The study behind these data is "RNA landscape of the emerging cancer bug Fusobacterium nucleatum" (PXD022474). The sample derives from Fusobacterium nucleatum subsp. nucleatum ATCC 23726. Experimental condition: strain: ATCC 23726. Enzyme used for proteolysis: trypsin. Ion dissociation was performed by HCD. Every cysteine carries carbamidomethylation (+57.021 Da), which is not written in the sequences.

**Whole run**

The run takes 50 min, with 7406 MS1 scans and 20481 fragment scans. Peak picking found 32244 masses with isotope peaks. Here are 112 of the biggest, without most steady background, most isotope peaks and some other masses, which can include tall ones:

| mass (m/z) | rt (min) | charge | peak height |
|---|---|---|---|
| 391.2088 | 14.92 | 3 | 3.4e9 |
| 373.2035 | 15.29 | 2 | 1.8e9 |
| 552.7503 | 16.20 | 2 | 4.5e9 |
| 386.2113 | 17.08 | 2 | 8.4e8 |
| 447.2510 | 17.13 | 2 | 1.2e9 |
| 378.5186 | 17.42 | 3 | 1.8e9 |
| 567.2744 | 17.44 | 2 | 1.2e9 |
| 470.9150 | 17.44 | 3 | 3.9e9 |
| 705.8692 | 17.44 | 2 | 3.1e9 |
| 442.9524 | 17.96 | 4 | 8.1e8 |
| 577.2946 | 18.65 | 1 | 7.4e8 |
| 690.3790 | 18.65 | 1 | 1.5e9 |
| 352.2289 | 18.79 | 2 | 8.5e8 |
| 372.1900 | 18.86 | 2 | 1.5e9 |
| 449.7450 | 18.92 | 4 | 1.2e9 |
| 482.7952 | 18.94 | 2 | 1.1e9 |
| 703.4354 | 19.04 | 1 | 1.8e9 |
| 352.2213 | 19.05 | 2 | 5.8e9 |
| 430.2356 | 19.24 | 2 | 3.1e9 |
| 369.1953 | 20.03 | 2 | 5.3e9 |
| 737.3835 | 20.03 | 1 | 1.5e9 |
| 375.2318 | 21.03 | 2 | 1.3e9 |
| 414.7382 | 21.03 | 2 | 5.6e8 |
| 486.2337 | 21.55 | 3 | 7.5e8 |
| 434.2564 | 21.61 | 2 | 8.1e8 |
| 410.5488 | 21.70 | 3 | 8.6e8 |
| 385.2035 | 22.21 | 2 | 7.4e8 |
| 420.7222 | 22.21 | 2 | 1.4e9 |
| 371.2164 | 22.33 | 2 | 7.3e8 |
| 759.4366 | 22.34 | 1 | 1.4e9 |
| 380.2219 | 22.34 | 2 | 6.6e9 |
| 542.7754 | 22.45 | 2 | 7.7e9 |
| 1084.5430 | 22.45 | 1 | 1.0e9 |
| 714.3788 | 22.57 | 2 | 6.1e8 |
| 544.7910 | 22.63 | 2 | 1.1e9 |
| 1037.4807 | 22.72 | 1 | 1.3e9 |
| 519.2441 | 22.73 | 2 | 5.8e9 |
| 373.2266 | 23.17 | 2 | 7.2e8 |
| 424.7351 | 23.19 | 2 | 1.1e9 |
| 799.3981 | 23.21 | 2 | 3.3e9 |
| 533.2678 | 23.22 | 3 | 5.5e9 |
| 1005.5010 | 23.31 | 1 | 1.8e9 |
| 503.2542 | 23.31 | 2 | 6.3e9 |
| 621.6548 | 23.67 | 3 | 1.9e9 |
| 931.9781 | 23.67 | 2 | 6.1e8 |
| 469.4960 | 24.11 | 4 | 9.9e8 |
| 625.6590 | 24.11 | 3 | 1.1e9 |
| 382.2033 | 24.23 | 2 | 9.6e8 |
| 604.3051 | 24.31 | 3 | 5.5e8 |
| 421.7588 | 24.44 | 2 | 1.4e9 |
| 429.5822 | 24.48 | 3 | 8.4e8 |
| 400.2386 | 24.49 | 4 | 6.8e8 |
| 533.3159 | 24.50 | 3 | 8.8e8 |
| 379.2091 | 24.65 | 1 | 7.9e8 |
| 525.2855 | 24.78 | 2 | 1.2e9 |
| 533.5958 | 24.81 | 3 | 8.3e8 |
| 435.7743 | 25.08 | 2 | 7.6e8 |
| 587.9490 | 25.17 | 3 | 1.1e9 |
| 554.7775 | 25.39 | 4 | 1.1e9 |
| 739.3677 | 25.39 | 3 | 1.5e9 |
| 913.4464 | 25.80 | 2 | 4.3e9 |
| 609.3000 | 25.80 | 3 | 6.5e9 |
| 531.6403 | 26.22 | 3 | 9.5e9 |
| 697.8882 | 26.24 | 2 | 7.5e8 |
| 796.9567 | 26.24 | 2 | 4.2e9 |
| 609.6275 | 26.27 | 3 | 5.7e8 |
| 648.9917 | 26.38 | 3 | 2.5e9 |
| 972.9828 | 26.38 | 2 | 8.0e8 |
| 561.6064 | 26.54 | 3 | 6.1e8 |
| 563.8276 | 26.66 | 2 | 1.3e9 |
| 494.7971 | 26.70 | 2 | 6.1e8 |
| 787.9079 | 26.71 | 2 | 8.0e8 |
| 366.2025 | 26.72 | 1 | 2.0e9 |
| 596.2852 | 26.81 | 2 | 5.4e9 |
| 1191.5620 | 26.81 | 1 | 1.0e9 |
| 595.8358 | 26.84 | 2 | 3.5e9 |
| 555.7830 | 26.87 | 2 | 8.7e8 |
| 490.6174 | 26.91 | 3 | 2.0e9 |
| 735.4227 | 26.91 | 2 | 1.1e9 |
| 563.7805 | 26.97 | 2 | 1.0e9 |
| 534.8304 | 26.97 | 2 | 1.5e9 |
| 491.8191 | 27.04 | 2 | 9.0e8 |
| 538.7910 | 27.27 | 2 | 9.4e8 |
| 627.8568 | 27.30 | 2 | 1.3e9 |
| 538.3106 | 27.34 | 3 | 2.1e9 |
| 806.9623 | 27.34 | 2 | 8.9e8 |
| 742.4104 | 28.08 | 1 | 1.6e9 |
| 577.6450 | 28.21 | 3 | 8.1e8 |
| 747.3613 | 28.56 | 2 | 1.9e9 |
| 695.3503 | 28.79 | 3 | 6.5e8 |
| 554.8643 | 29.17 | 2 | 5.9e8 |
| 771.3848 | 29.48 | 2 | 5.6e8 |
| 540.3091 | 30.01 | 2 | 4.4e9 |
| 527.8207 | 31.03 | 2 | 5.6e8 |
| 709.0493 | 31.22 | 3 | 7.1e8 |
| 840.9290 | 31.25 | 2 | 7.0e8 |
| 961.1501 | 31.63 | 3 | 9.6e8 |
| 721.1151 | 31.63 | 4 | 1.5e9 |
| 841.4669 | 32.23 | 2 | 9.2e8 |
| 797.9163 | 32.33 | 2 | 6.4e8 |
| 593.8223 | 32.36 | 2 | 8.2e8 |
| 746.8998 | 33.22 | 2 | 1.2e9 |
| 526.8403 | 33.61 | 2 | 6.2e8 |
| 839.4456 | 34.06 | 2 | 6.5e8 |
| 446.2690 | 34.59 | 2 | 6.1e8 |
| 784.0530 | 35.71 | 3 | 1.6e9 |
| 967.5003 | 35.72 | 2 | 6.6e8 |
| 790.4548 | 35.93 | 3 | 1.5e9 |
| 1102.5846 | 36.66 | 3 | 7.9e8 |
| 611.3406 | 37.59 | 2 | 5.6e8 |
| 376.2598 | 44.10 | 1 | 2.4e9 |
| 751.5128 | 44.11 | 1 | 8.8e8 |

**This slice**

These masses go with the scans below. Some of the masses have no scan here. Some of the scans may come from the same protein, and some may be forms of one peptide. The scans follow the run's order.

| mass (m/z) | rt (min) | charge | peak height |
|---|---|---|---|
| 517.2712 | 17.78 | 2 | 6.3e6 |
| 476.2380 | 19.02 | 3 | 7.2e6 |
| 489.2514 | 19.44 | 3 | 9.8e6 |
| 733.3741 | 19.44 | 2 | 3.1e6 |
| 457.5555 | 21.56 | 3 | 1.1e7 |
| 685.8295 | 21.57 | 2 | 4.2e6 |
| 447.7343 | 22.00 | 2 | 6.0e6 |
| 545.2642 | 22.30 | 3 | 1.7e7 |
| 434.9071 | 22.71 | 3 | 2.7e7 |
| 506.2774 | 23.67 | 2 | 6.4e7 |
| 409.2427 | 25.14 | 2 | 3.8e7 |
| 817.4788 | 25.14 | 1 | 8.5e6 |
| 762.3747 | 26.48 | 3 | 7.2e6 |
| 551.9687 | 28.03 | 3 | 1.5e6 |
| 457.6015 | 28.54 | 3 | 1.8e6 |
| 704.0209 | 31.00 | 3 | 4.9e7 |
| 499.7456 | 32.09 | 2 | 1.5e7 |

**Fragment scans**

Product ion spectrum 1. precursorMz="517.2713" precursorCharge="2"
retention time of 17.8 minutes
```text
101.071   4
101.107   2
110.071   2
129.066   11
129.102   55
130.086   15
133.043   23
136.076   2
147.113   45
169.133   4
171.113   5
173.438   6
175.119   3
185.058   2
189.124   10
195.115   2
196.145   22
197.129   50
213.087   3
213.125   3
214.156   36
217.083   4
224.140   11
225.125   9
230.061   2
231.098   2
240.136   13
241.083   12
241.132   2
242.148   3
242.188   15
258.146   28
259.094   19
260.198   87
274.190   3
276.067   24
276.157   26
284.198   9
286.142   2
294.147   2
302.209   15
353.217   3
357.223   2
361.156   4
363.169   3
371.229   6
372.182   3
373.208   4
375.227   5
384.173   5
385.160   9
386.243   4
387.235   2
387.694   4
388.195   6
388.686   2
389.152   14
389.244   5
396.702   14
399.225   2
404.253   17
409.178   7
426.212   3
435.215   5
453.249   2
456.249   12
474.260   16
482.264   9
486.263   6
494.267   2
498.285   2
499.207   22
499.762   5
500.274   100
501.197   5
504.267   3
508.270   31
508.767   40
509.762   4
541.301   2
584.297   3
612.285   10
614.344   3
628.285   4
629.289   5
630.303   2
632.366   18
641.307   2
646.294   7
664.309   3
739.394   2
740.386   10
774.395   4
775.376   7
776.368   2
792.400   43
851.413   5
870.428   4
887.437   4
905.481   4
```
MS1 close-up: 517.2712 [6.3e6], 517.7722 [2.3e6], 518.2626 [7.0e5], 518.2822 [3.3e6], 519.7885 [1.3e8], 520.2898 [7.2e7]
Best match: QICDLKEK
Match probability: 0.98
Other possibilities: none in contention
Protein: 8-amino-7-oxononanoate synthase (bioF, D5RDM5)
What each peak is: 129.102 -> y1-18 | 147.113 -> y1 | 792.400 -> y6 | 508.767 -> parent-17^2+ | 214.156 -> a2 | 508.270 -> parent-18^2+ | 258.146 -> y2-18 | 276.157 -> y2 | 133.043 -> immonium C(cam) | 499.207 -> b4-18 | 632.366 -> y5 | 404.253 -> y3 | 130.086 -> y1-17 | 396.702 -> y6^2+ | 389.152 -> int. ICD | 224.140 -> b2-18 | 612.285 -> b5-18 | 740.386 -> b6-18 | 385.160 -> b3-17 | 225.125 -> b2-17 | 775.376 -> y6-17 | 371.229 -> int. LKE | 486.263 -> int. DLKE | 435.215 -> b7-18^2+ | 384.173 -> b3-18 | 887.437 -> b7 | 905.481 -> y7 | 101.071 -> a1 | 386.243 -> y3-18 | 387.694 -> y6-18^2+ | 774.395 -> y6-18 | 242.148 -> b2 | 453.249 -> y7^2+ | 630.303 -> b5 | 101.107 -> immonium K

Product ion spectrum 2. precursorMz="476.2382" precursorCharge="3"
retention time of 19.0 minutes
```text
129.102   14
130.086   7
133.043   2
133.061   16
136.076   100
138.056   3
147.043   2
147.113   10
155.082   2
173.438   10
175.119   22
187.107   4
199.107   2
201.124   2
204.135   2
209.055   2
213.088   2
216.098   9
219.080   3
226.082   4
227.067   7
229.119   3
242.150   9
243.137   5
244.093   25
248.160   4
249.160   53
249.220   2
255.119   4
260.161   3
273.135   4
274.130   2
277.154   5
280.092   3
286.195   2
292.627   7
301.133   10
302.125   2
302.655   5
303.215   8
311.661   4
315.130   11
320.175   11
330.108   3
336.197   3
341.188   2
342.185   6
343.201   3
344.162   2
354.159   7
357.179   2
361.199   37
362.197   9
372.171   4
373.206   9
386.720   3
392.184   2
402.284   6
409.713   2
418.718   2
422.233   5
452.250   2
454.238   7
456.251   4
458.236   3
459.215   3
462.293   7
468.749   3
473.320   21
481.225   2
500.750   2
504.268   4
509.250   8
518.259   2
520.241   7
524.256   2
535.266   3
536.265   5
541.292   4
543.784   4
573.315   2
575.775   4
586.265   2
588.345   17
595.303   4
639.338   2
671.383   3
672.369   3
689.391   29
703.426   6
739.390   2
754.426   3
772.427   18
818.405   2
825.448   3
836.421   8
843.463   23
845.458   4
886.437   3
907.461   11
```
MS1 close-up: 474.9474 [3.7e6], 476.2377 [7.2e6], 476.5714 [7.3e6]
Best match: YIDQAM[Oxidation]TDAVKR
Match probability: 0.99
Other possibilities: none in contention
Protein: L-serine ammonia-lyase (sdaA, D5RCJ4)
What each peak is: 136.076 -> immonium Y | 249.160 -> a2 | 689.391 -> y6 | 244.093 -> int. DQ | 843.463 -> y8-64 | 175.119 -> y1 | 473.320 -> y4 | 772.427 -> y7-64 | 588.345 -> y5 | 315.130 -> int. DQA | 907.461 -> y8 | 216.098 -> int. DQ-28 | 836.421 -> y7 | 303.215 -> y2 | 520.241 -> b4 | 454.238 -> y8^2+ | 402.284 -> y3 | 277.154 -> b2 | 543.784 -> y10-64^2+ | 575.775 -> y10^2+ | 671.383 -> y6-18 | 229.119 -> int. ID | 386.720 -> y7-64^2+ | 219.080 -> int. AM[Oxidation] | 672.369 -> y6-17 | 336.197 -> y6-18^2+ | 357.179 -> int. IDQ | 201.124 -> int. ID-28 | 518.259 -> y9^2+ | 818.405 -> y7-18 | 418.718 -> y7^2+ | 392.184 -> b3 | 409.713 -> y7-18^2+

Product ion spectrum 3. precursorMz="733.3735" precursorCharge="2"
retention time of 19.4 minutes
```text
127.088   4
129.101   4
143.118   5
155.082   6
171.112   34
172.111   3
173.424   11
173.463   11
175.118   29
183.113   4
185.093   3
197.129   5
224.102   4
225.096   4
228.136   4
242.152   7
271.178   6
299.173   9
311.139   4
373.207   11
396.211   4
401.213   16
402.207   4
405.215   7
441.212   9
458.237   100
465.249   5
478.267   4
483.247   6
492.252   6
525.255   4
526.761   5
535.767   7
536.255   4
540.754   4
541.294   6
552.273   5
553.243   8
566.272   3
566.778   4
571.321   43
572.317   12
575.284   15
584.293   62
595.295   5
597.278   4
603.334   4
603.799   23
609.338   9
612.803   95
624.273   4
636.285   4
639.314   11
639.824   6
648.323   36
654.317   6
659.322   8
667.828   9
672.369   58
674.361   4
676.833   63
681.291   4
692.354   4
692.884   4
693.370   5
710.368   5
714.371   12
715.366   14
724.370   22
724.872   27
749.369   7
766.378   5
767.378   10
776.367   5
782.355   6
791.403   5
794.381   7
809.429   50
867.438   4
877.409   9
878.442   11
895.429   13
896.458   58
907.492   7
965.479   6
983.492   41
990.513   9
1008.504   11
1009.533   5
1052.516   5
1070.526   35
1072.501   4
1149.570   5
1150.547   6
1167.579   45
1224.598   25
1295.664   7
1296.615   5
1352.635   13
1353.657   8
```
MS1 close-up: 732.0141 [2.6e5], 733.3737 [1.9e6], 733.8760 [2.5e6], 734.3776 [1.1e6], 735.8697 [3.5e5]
Best match: IGAGPSSSHTIGPER
Match probability: 0.99
Other possibilities: none in contention
Protein: L-serine ammonia-lyase (sdaA, D5RCJ4)
What each peak is: 458.237 -> y4 | 612.803 -> y12^2+ | 676.833 -> y14^2+ | 584.293 -> y11^2+ | 672.369 -> y6 | 896.458 -> y8 | 809.429 -> y7 | 1167.579 -> y11 | 571.321 -> y5 | 983.492 -> y9 | 648.323 -> y13^2+ | 1070.526 -> y10 | 171.112 -> b2 | 175.118 -> y1 | 724.872 -> parent-18^2+ isotope | 1224.598 -> y12 | 603.799 -> y12-18^2+ | 724.370 -> parent-18^2+ | 401.213 -> y3 | 575.284 -> y11-18^2+ | 895.429 -> b10 | 878.442 -> y8-18 | 639.314 -> b8-18 | 1008.504 -> b11 | 441.212 -> y4-17 | 667.828 -> y14-18^2+ | 299.173 -> b4 | 794.381 -> b9 | 405.215 -> y7^2+ | 535.767 -> y10^2+ | 242.152 -> b3 | 492.252 -> y9^2+ | 271.178 -> a4 | 1150.547 -> y11-17 | 965.479 -> y9-18 | 155.082 -> int. GP | 1052.516 -> y10-18 | 143.118 -> a2 | 552.273 -> b7-18 | 1149.570 -> y11-18 | 526.761 -> y10-18^2+ | 776.367 -> b9-18 | 465.249 -> b6-18 | 127.088 -> int. GP-28 | 396.211 -> y7-18^2+ | 867.438 -> a10 | 185.093 -> int. PS

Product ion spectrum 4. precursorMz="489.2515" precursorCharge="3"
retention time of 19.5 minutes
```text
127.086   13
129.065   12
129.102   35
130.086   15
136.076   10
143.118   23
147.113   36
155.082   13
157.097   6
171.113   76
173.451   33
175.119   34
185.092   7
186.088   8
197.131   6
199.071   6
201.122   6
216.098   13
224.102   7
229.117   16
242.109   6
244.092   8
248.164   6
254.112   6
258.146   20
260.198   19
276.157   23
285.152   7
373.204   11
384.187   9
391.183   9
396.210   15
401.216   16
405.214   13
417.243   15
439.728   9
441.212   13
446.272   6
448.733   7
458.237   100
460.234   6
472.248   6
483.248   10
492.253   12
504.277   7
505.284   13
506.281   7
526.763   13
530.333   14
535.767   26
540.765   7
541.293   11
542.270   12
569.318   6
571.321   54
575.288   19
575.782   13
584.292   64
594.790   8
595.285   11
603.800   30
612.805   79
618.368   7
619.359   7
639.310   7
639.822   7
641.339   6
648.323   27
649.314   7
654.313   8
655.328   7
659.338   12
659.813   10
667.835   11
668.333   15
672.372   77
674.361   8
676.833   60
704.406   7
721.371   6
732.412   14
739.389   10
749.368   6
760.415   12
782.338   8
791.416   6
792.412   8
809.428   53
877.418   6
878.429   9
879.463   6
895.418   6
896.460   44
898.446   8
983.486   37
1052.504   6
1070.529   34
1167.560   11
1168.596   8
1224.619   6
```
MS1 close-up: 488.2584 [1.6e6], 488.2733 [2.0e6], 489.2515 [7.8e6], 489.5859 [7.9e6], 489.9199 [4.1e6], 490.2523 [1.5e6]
Same neutral mass as scan 3, at another charge and at about the same time. Recurring here: that scan's y10, y10^2+, y11, y11^2+, y12, y12^2+, y13^2+ and y14^2+.
Best match: IGAGPSSSHTIGPER
Match probability: 0.99
Other possibilities: none in contention
Protein: L-serine ammonia-lyase (sdaA, D5RCJ4)
What each peak is: 458.237 -> y4 | 612.805 -> y12^2+ | 672.372 -> y6 | 171.113 -> b2 | 584.292 -> y11^2+ | 676.833 -> y14^2+ | 571.321 -> y5 | 809.428 -> y7 | 896.460 -> y8 | 983.486 -> y9 | 1070.529 -> y10 | 175.119 -> y1 | 603.800 -> y12-18^2+ | 648.323 -> y13^2+ | 535.767 -> y10^2+ | 143.118 -> a2 | 575.288 -> y11-18^2+ | 401.216 -> y3 | 668.333 -> y14-18^2+ isotope | 396.210 -> y7-18^2+ | 575.782 -> y11-17^2+ | 405.214 -> y7^2+ | 155.082 -> int. GP | 441.212 -> y4-17 | 127.086 -> int. GP-28 | 526.763 -> y10-18^2+ | 492.253 -> y9^2+ | 129.065 -> int. GA | 667.835 -> y14-18^2+ | 1167.560 -> y11 | 483.248 -> b6 | 384.187 -> y3-17 | 439.728 -> y8-18^2+ | 186.088 -> int. GAG | 792.412 -> y7-17 | 448.733 -> y8^2+ | 185.092 -> int. PS | 639.310 -> b8-18 | 877.418 -> b10-18 | 791.416 -> y7-18 | 895.418 -> b10 | 157.097 -> int. PS-28 | 1224.619 -> y12 | 1052.504 -> y10-18

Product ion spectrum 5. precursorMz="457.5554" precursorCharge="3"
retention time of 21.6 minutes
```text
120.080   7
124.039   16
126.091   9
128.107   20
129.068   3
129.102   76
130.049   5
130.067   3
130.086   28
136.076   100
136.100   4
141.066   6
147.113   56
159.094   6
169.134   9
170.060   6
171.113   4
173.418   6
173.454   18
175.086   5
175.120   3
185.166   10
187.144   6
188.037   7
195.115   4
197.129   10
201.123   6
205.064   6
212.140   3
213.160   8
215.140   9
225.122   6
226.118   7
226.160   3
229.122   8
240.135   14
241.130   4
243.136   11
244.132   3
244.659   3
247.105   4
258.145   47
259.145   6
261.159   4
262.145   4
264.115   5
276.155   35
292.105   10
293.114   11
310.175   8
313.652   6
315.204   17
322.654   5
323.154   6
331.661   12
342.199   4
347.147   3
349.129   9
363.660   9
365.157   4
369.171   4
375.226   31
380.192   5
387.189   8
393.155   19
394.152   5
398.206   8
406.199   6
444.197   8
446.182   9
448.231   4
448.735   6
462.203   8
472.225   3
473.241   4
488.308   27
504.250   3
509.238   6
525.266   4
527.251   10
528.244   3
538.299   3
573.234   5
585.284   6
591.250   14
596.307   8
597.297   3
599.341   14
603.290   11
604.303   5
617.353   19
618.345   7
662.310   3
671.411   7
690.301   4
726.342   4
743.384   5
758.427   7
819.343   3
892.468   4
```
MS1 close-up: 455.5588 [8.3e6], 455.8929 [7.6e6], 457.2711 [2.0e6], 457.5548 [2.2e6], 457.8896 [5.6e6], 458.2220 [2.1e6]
Best match: GM[Oxidation]KEEYELVEK
Match probability: 0.99
Other possibilities: none in contention
Protein: L-serine ammonia-lyase (sdaA, D5RCJ4)
What each peak is: 136.076 -> immonium Y | 129.102 -> y1-18 | 147.113 -> y1 | 258.145 -> y2-18 | 276.155 -> y2 | 375.226 -> y3 | 130.086 -> y1-17 | 488.308 -> y4 | 617.353 -> y5 | 599.341 -> y5-18 | 591.250 -> b5 | 527.251 -> b5-64 | 398.206 -> b4-64 | 462.203 -> b4 | 387.189 -> int. KEE | 444.197 -> b4-18 | 141.066 -> b2-64 | 205.064 -> b2 | 406.199 -> int. YEL | 573.234 -> b5-18 | 130.067 -> y2-17^2+ | 244.659 -> y4^2+

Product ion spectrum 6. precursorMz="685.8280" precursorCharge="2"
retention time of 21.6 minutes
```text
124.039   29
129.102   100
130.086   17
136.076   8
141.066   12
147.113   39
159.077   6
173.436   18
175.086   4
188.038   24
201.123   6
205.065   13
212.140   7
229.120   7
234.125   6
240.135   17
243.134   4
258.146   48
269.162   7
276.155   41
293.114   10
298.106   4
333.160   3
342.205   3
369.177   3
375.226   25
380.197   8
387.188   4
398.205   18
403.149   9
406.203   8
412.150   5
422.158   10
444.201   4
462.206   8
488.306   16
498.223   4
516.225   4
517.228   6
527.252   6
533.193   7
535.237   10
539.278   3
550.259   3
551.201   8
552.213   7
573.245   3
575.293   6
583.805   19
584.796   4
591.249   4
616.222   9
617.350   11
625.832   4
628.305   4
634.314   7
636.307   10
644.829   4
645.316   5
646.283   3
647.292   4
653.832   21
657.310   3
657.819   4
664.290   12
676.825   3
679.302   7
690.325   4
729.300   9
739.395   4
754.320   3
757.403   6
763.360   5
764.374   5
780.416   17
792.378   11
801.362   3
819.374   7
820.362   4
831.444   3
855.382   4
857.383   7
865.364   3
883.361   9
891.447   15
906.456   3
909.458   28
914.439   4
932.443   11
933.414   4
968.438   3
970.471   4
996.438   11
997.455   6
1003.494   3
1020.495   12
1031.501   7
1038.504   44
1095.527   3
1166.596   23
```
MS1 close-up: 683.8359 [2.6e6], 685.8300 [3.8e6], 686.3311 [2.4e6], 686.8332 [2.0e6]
Same neutral mass as scan 5, at another charge and at about the same time. The peaks in common include that scan's b2, b4, b5, y1, y2, y3, y4 and y5.
Best match: GM[Oxidation]KEEYELVEK
Match probability: 0.99
Other possibilities: none in contention
Protein: L-serine ammonia-lyase (sdaA, D5RCJ4)
What each peak is: 129.102 -> y1-18 | 258.146 -> y2-18 | 1038.504 -> y8 | 276.155 -> y2 | 147.113 -> y1 | 909.458 -> y7 | 375.226 -> y3 | 1166.596 -> y9 | 653.832 -> parent-64^2+ | 583.805 -> y9^2+ | 398.205 -> b4-64 | 780.416 -> y6 | 130.086 -> y1-17 | 488.306 -> y4 | 891.447 -> y7-18 | 205.065 -> b2 | 1020.495 -> y8-18 | 141.066 -> b2-64 | 617.350 -> y5 | 996.438 -> b8 | 932.443 -> b8-64 | 293.114 -> int. EY | 422.158 -> int. EEY | 883.361 -> b7 | 551.201 -> int. EEYE | 136.076 -> immonium Y | 462.206 -> b4 | 269.162 -> b3-64 | 1031.501 -> b9-64 | 229.120 -> int. VE | 575.293 -> y9-17^2+ | 201.123 -> int. VE-28 | 387.188 -> int. KEE | 243.134 -> int. EL | 591.249 -> b5 | 657.310 -> y10^2+ | 968.438 -> a8 | 754.320 -> b6 | 333.160 -> b3 | 573.245 -> b5-18 | 676.825 -> parent-18^2+ | 369.177 -> int. KEE-18 | 342.205 -> int. ELV

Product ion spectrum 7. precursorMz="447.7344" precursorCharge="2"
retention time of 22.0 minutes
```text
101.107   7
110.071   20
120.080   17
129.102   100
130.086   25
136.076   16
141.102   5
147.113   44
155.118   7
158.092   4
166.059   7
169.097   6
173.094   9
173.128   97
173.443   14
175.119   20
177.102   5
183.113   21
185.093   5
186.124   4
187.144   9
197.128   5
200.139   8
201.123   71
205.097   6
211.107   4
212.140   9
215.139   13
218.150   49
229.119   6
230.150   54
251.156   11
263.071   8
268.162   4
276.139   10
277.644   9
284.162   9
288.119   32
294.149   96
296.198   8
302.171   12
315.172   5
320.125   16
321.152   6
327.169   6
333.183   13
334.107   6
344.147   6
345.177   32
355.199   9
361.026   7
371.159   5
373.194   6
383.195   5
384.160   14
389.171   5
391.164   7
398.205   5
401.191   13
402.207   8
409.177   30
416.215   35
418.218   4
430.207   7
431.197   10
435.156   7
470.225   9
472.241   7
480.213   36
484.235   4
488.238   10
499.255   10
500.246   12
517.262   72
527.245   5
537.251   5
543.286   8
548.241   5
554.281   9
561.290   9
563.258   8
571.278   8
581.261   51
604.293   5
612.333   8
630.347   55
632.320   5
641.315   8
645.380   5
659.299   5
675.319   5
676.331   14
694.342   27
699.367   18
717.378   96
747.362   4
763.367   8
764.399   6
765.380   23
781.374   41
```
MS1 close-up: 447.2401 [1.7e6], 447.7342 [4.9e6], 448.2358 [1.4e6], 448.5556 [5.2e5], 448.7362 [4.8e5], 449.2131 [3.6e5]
Best match: ISLTADM[Oxidation]K
Match probability: 0.99
Other possibilities: none in contention
Protein: 8-amino-7-oxononanoate synthase (bioF, D5RDM5)
What each peak is: 129.102 -> y1-18 | 173.128 -> a2 | 294.149 -> y2 | 717.378 -> y7-64 | 517.262 -> y5-64 | 201.123 -> b2 | 630.347 -> y6-64 | 230.150 -> y2-64 | 581.261 -> y5 | 147.113 -> y1 | 781.374 -> y7 | 480.213 -> y4 | 416.215 -> y4-64 | 345.177 -> y3-64 | 288.119 -> int. TAD | 409.177 -> y3 | 694.342 -> y6 | 130.086 -> y1-17 | 183.113 -> b2-18 | 676.331 -> y6-18 | 302.171 -> int. SLT | 276.139 -> y2-18 | 284.162 -> int. SLT-18 | 563.258 -> y5-18 | 763.367 -> y7-18 | 296.198 -> b3-18 | 435.156 -> int. TADM[Oxidation] | 391.164 -> y3-18 | 101.107 -> immonium K | 334.107 -> int. ADM[Oxidation]

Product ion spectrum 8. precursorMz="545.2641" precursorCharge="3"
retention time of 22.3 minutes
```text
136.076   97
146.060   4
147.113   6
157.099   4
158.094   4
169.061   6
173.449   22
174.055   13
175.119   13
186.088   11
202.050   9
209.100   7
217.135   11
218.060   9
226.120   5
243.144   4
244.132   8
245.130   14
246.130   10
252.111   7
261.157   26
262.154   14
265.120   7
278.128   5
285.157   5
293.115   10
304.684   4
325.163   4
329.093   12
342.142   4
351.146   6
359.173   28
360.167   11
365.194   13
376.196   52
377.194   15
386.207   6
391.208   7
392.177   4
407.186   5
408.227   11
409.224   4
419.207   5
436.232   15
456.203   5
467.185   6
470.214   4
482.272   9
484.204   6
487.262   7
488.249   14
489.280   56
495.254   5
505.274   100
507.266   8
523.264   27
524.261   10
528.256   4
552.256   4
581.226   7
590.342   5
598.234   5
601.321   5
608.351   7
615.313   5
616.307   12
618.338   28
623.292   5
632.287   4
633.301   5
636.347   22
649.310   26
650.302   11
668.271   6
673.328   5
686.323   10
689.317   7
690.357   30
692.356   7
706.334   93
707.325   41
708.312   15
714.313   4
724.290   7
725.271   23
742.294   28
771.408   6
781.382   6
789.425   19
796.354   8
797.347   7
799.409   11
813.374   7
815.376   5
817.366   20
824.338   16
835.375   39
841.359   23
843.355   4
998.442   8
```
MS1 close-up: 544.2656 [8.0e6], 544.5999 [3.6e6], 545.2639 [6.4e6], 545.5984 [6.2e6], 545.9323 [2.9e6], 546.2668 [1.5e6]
Best match: LNHASIYEGCINSR
Match probability: 0.99
Other possibilities: none in contention
Protein: 8-amino-7-oxononanoate synthase (bioF, D5RDM5)
What each peak is: 136.076 -> immonium Y | 706.334 -> y6 | 489.280 -> y4 | 376.196 -> y3 | 835.375 -> y7 | 618.338 -> b6-18 | 359.173 -> y3-17 | 523.264 -> b5 | 649.310 -> y5 | 636.347 -> b6 | 817.366 -> y7-18 | 436.232 -> b4 | 262.154 -> y2 | 365.194 -> b3 | 175.119 -> y1 | 799.409 -> b7 | 293.115 -> int. YE | 218.060 -> int. GC | 998.442 -> y8 | 252.111 -> int. NH | 391.208 -> b7-18^2+ | 608.351 -> a6 | 265.120 -> int. YE-28 | 419.207 -> b4-17 | 409.224 -> int. HASI | 632.287 -> y5-17 | 325.163 -> y5^2+ | 158.094 -> y1-17

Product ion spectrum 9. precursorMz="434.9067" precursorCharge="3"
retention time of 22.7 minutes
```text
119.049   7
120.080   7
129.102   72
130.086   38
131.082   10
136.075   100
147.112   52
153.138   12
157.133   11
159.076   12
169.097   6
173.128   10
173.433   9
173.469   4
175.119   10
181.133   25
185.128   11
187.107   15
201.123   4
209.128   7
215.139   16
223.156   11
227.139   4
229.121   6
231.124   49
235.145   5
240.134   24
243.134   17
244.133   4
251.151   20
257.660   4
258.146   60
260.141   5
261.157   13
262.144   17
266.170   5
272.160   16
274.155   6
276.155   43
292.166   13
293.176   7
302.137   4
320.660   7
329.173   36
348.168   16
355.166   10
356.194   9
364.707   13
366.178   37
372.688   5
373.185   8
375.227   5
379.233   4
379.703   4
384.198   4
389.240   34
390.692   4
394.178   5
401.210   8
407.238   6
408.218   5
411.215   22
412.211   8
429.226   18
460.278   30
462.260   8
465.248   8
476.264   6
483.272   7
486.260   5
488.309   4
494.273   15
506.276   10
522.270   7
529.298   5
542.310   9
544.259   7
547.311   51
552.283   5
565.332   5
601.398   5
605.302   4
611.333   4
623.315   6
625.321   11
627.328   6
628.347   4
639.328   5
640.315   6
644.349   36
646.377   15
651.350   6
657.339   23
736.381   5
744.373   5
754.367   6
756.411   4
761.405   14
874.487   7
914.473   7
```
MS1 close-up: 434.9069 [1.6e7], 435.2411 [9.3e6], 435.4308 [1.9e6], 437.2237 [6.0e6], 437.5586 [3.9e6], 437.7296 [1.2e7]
Best match: YKHLDVSALEK
Match probability: 0.99
Other possibilities: none in contention
Protein: 8-amino-7-oxononanoate synthase (bioF, D5RDM5)
What each peak is: 136.075 -> immonium Y | 129.102 -> y1-18 | 258.146 -> y2-18 | 147.112 -> y1 | 547.311 -> y5 | 276.155 -> y2 | 130.086 -> y1-17 | 366.178 -> int. HLD | 329.173 -> b5^2+ | 389.240 -> y3 | 460.278 -> y4 | 657.339 -> b5 | 411.215 -> b3-18 | 251.151 -> int. HL | 429.226 -> b3 | 243.134 -> int. LE | 272.160 -> int. SAL | 215.139 -> int. LE-28 | 494.273 -> int. KHLD | 187.107 -> int. VS | 646.377 -> y6 | 761.405 -> y7 | 292.166 -> b2 | 159.076 -> int. SA | 223.156 -> int. HL-28 | 157.133 -> int. AL-28 | 185.128 -> int. AL | 506.276 -> y9^2+ | 131.082 -> int. SA-28 | 542.310 -> b4 | 465.248 -> int. HLDV | 874.487 -> y8 | 914.473 -> b8 | 320.660 -> b5-17^2+ | 274.155 -> y5^2+ | 229.121 -> int. LD | 640.315 -> b5-17 | 169.097 -> int. VS-18 | 529.298 -> y5-18 | 372.688 -> y7-17^2+ | 639.328 -> b5-18 | 744.373 -> y7-17 | 201.123 -> int. LD-28 | 756.411 -> b6 | 302.137 -> int. DVS

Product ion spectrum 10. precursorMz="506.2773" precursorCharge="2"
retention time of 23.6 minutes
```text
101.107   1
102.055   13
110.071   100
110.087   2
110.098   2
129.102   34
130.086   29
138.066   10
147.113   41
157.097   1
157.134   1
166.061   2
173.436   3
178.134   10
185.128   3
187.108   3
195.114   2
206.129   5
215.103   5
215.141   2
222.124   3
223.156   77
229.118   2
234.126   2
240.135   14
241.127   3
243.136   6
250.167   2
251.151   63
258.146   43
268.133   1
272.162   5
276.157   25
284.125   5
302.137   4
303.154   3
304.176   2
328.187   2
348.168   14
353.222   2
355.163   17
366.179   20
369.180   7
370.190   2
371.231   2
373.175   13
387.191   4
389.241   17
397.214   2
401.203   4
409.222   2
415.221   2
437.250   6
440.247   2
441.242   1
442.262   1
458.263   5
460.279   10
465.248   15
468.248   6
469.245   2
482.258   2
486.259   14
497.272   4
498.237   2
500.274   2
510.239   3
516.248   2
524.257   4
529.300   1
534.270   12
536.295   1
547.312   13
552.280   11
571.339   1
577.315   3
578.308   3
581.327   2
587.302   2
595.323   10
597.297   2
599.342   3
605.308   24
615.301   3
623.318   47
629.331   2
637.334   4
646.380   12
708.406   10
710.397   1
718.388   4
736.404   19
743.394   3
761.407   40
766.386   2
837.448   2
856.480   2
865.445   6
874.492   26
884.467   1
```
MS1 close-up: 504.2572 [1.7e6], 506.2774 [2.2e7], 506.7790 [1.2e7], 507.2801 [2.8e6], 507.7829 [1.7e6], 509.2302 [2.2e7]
Against scan 9, this peptide measures about 291.16 Da lighter. The peaks in common include that scan's y1, y2, y3, y4, y5, y6, y7 and y8. Moved by the same mass: that scan's b4 to 251.151 (b2 here), b5 to 366.179 (b3 here), b6 to 465.248 (b4 here), b8 to 623.318 (b6 here).
Best match: HLDVSALEK
Match probability: 0.99
Other possibilities: none in contention
Protein: 8-amino-7-oxononanoate synthase (bioF, D5RDM5)
What each peak is: 110.071 -> immonium H | 223.156 -> a2 | 251.151 -> b2 | 623.318 -> b6 | 258.146 -> y2-18 | 147.113 -> y1 | 761.407 -> y7 | 129.102 -> y1-18 | 130.086 -> y1-17 | 874.492 -> y8 | 276.157 -> y2 | 605.308 -> b6-18 | 366.179 -> b3 | 736.404 -> b7 | 389.241 -> y3 | 465.248 -> b4 | 348.168 -> b3-18 | 547.312 -> y5 | 373.175 -> int. DVSA | 102.055 -> immonium E | 534.270 -> b5-18 | 646.380 -> y6 | 552.280 -> b5 | 460.279 -> y4 | 708.406 -> a7 | 595.323 -> a6 | 437.250 -> a4 | 865.445 -> b8 | 243.136 -> int. LE | 272.162 -> int. SAL | 284.125 -> int. DVS-18 | 215.103 -> int. DV | 302.137 -> int. DVS | 497.272 -> parent-18^2+ | 718.388 -> b7-18 | 401.203 -> int. SALE | 743.394 -> y7-18 | 187.108 -> int. VS | 303.154 -> b6-18^2+ | 185.128 -> int. AL | 415.221 -> int. LDVS | 215.141 -> int. LE-28 | 328.187 -> int. LDV | 856.480 -> y8-18 | 837.448 -> a8 | 229.118 -> int. LD | 371.231 -> y3-18 | 101.107 -> immonium K | 157.134 -> int. AL-28 | 529.300 -> y5-18

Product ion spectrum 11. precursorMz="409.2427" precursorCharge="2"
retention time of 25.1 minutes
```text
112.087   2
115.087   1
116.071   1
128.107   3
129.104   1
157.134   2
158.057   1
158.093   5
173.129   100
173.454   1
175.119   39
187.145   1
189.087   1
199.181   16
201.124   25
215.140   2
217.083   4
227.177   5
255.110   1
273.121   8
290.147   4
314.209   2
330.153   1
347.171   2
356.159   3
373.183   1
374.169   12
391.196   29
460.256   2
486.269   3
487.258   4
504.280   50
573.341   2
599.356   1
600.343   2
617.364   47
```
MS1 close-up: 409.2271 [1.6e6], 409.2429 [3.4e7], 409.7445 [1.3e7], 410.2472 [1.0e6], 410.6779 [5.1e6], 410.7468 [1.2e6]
Best match: SLIITDR
Match probability: 0.99
Other possibilities: none in contention
Protein: 8-amino-7-oxononanoate synthase (bioF, D5RDM5)
What each peak is: 173.129 -> a2 | 504.280 -> y4 | 617.364 -> y5 | 175.119 -> y1 | 391.196 -> y3 | 201.124 -> b2 | 199.181 -> int. LI-28 | 374.169 -> y3-17 | 273.121 -> y2-17 | 227.177 -> int. LI | 158.093 -> y1-17 | 487.258 -> y4-17 | 217.083 -> int. TD | 290.147 -> y2 | 486.269 -> y4-18 | 112.087 -> immonium R-17 | 600.343 -> y5-17 | 314.209 -> b3 | 215.140 -> int. IT | 187.145 -> int. IT-28 | 599.356 -> y5-18 | 189.087 -> int. TD-28 | 373.183 -> y3-18

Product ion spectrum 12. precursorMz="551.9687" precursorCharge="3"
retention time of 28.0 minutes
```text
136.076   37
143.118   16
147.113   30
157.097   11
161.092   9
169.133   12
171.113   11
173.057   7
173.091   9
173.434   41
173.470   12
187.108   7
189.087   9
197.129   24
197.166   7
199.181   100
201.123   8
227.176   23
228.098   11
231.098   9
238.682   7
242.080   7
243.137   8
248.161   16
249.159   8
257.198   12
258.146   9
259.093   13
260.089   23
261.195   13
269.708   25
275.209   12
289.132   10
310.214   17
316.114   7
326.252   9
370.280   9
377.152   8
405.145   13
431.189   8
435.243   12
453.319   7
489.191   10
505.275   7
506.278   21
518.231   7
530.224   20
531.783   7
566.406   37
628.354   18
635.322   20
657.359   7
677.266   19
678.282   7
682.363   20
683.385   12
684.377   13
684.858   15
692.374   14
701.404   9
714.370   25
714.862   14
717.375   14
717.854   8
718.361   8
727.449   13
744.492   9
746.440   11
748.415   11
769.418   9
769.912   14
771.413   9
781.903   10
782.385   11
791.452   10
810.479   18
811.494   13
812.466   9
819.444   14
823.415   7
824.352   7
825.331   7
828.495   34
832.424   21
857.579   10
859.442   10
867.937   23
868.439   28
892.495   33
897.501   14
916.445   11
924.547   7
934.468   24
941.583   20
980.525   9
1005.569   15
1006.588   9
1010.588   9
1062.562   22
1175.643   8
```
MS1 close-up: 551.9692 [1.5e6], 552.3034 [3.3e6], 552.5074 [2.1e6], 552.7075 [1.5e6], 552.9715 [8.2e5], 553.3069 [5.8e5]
Best match: LIDGSYLTVM[Oxidation]RLEK
Match probability: 0.70
Other possibilities: none in contention
Protein: 8-amino-7-oxononanoate synthase (bioF, D5RDM5), if the peptide is right
What each peak is: 199.181 -> a2 | 136.076 -> immonium Y | 828.495 -> y7-64 | 892.495 -> y7 | 147.113 -> y1 | 714.370 -> y12^2+ | 260.089 -> int. DGS | 227.176 -> b2 | 941.583 -> y8-64 | 682.363 -> y12-64^2+ | 1005.569 -> y8 | 692.374 -> y5 | 727.449 -> y6-64 | 791.452 -> y6 | 258.146 -> y2-18 | 242.080 -> int. DGS-18

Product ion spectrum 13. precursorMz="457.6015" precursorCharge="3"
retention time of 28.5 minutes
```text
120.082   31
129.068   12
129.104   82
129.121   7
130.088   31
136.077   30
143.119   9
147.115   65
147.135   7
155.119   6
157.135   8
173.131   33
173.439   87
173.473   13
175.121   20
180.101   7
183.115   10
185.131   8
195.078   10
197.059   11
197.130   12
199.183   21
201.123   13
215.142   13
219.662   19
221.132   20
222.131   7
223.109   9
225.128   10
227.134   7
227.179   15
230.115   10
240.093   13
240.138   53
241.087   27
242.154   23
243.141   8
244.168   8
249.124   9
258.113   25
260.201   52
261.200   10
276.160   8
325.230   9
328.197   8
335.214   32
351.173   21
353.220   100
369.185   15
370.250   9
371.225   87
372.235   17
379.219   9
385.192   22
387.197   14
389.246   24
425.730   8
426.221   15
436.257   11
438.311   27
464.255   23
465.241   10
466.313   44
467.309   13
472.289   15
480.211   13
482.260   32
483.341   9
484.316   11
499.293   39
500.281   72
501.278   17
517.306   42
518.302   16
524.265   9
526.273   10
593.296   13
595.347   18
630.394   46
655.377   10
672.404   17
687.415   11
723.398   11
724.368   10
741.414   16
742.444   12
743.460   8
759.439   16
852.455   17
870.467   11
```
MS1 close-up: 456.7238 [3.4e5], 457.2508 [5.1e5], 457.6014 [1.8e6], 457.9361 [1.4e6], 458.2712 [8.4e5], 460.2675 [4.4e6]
Best match: EKIIQELQELK
Match probability: 0.99
Other possibilities: none in contention
Protein: 8-amino-7-oxononanoate synthase (bioF, D5RDM5)
What each peak is: 353.220 -> b3-18 | 371.225 -> b3 | 129.104 -> y1-18 | 500.281 -> y4-17 | 147.115 -> y1 | 240.138 -> b2-18 | 260.201 -> y2 | 630.394 -> y5 | 466.313 -> b4-18 | 517.306 -> y4 | 499.293 -> y4-18 | 130.088 -> y1-17 | 389.246 -> y3 | 595.347 -> b5-17 | 759.439 -> y6 | 741.414 -> b6 | 870.467 -> y7-17 | 723.398 -> b6-18 | 484.316 -> b4

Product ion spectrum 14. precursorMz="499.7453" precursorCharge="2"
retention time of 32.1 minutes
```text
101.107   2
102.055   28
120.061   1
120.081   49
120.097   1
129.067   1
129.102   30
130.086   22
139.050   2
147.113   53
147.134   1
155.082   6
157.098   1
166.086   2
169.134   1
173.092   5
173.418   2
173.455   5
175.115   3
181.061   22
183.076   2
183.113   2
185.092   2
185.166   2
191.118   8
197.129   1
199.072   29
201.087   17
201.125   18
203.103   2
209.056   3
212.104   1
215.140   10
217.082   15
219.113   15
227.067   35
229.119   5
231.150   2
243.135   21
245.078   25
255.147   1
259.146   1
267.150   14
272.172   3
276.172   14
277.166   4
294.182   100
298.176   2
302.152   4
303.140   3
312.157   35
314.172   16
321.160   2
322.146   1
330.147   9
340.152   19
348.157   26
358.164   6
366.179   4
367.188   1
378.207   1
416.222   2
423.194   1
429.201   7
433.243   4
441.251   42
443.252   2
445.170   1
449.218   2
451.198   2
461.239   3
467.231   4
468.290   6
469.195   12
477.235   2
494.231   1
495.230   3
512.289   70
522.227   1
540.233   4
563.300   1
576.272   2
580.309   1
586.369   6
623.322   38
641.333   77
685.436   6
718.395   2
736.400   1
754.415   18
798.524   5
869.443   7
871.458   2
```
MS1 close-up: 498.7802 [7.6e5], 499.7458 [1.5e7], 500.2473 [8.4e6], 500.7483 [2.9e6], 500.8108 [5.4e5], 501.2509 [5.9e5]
Best match: EDIEAFFK
Match probability: 0.99
Other possibilities: none in contention
Protein: 8-amino-7-oxononanoate synthase (bioF, D5RDM5)
What each peak is: 294.182 -> y2 | 641.333 -> y5 | 512.289 -> y4 | 147.113 -> y1 | 120.081 -> immonium F | 441.251 -> y3 | 623.322 -> y5-18 | 227.067 -> b2-18 | 129.102 -> y1-18 | 102.055 -> a1 | 348.157 -> int. EAF | 245.078 -> b2 | 130.086 -> y1-17 | 243.135 -> int. IE | 340.152 -> b3-18 | 201.125 -> int. DI-28 | 754.415 -> y6 | 201.087 -> int. EA | 314.172 -> int. IEA | 219.113 -> int. AF | 217.082 -> a2 | 276.172 -> y2-18 | 469.195 -> b4-18 | 215.140 -> int. IE-28 | 330.147 -> int. EAF-18 | 191.118 -> int. AF-28 | 429.201 -> int. DIEA | 869.443 -> y7 | 358.164 -> b3 | 229.119 -> int. DI | 173.092 -> int. EA-28 | 540.233 -> b5-18 | 461.239 -> int. IEAF | 183.076 -> int. EA-18 | 101.107 -> immonium K | 736.400 -> y6-18

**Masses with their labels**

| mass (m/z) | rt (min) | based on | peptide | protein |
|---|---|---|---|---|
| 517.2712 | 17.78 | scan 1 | QICDLKEK | bioF |
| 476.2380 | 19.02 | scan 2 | YIDQAM[Oxidation]TDAVKR | sdaA |
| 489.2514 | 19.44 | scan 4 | IGAGPSSSHTIGPER | sdaA |
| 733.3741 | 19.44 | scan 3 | IGAGPSSSHTIGPER | sdaA |
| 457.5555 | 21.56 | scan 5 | GM[Oxidation]KEEYELVEK | sdaA |
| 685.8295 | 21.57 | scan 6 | GM[Oxidation]KEEYELVEK | sdaA |
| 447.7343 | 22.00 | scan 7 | ISLTADM[Oxidation]K | bioF |
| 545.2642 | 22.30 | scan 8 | LNHASIYEGCINSR | bioF |
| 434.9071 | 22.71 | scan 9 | YKHLDVSALEK | bioF |
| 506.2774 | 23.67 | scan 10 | HLDVSALEK | bioF |
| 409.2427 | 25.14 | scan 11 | SLIITDR | bioF |
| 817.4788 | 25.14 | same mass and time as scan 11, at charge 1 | SLIITDR | bioF |
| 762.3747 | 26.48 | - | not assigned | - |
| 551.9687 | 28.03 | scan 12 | LIDGSYLTVM[Oxidation]RLEK (uncertain) | bioF, if the peptide is right |
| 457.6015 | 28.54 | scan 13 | EKIIQELQELK | bioF |
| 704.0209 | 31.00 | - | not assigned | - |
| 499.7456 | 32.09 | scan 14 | EDIEAFFK | bioF |

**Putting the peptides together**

- Scans 1, 7, 8, 9, 10, 11, 13 and 14: 8 peptides of 8-amino-7-oxononanoate synthase (bioF, D5RDM5). These scans cover residues 4-14, 113-133, 139-149, 180-187, 349-356 and 358-365 of its 377 residues. Scan 12 may belong here too.
- Scans 2, 3, 4, 5 and 6: 3 peptides of L-serine ammonia-lyase (sdaA, D5RCJ4). These scans cover residues 10-24, 164-175 and 248-258 of its 408 residues.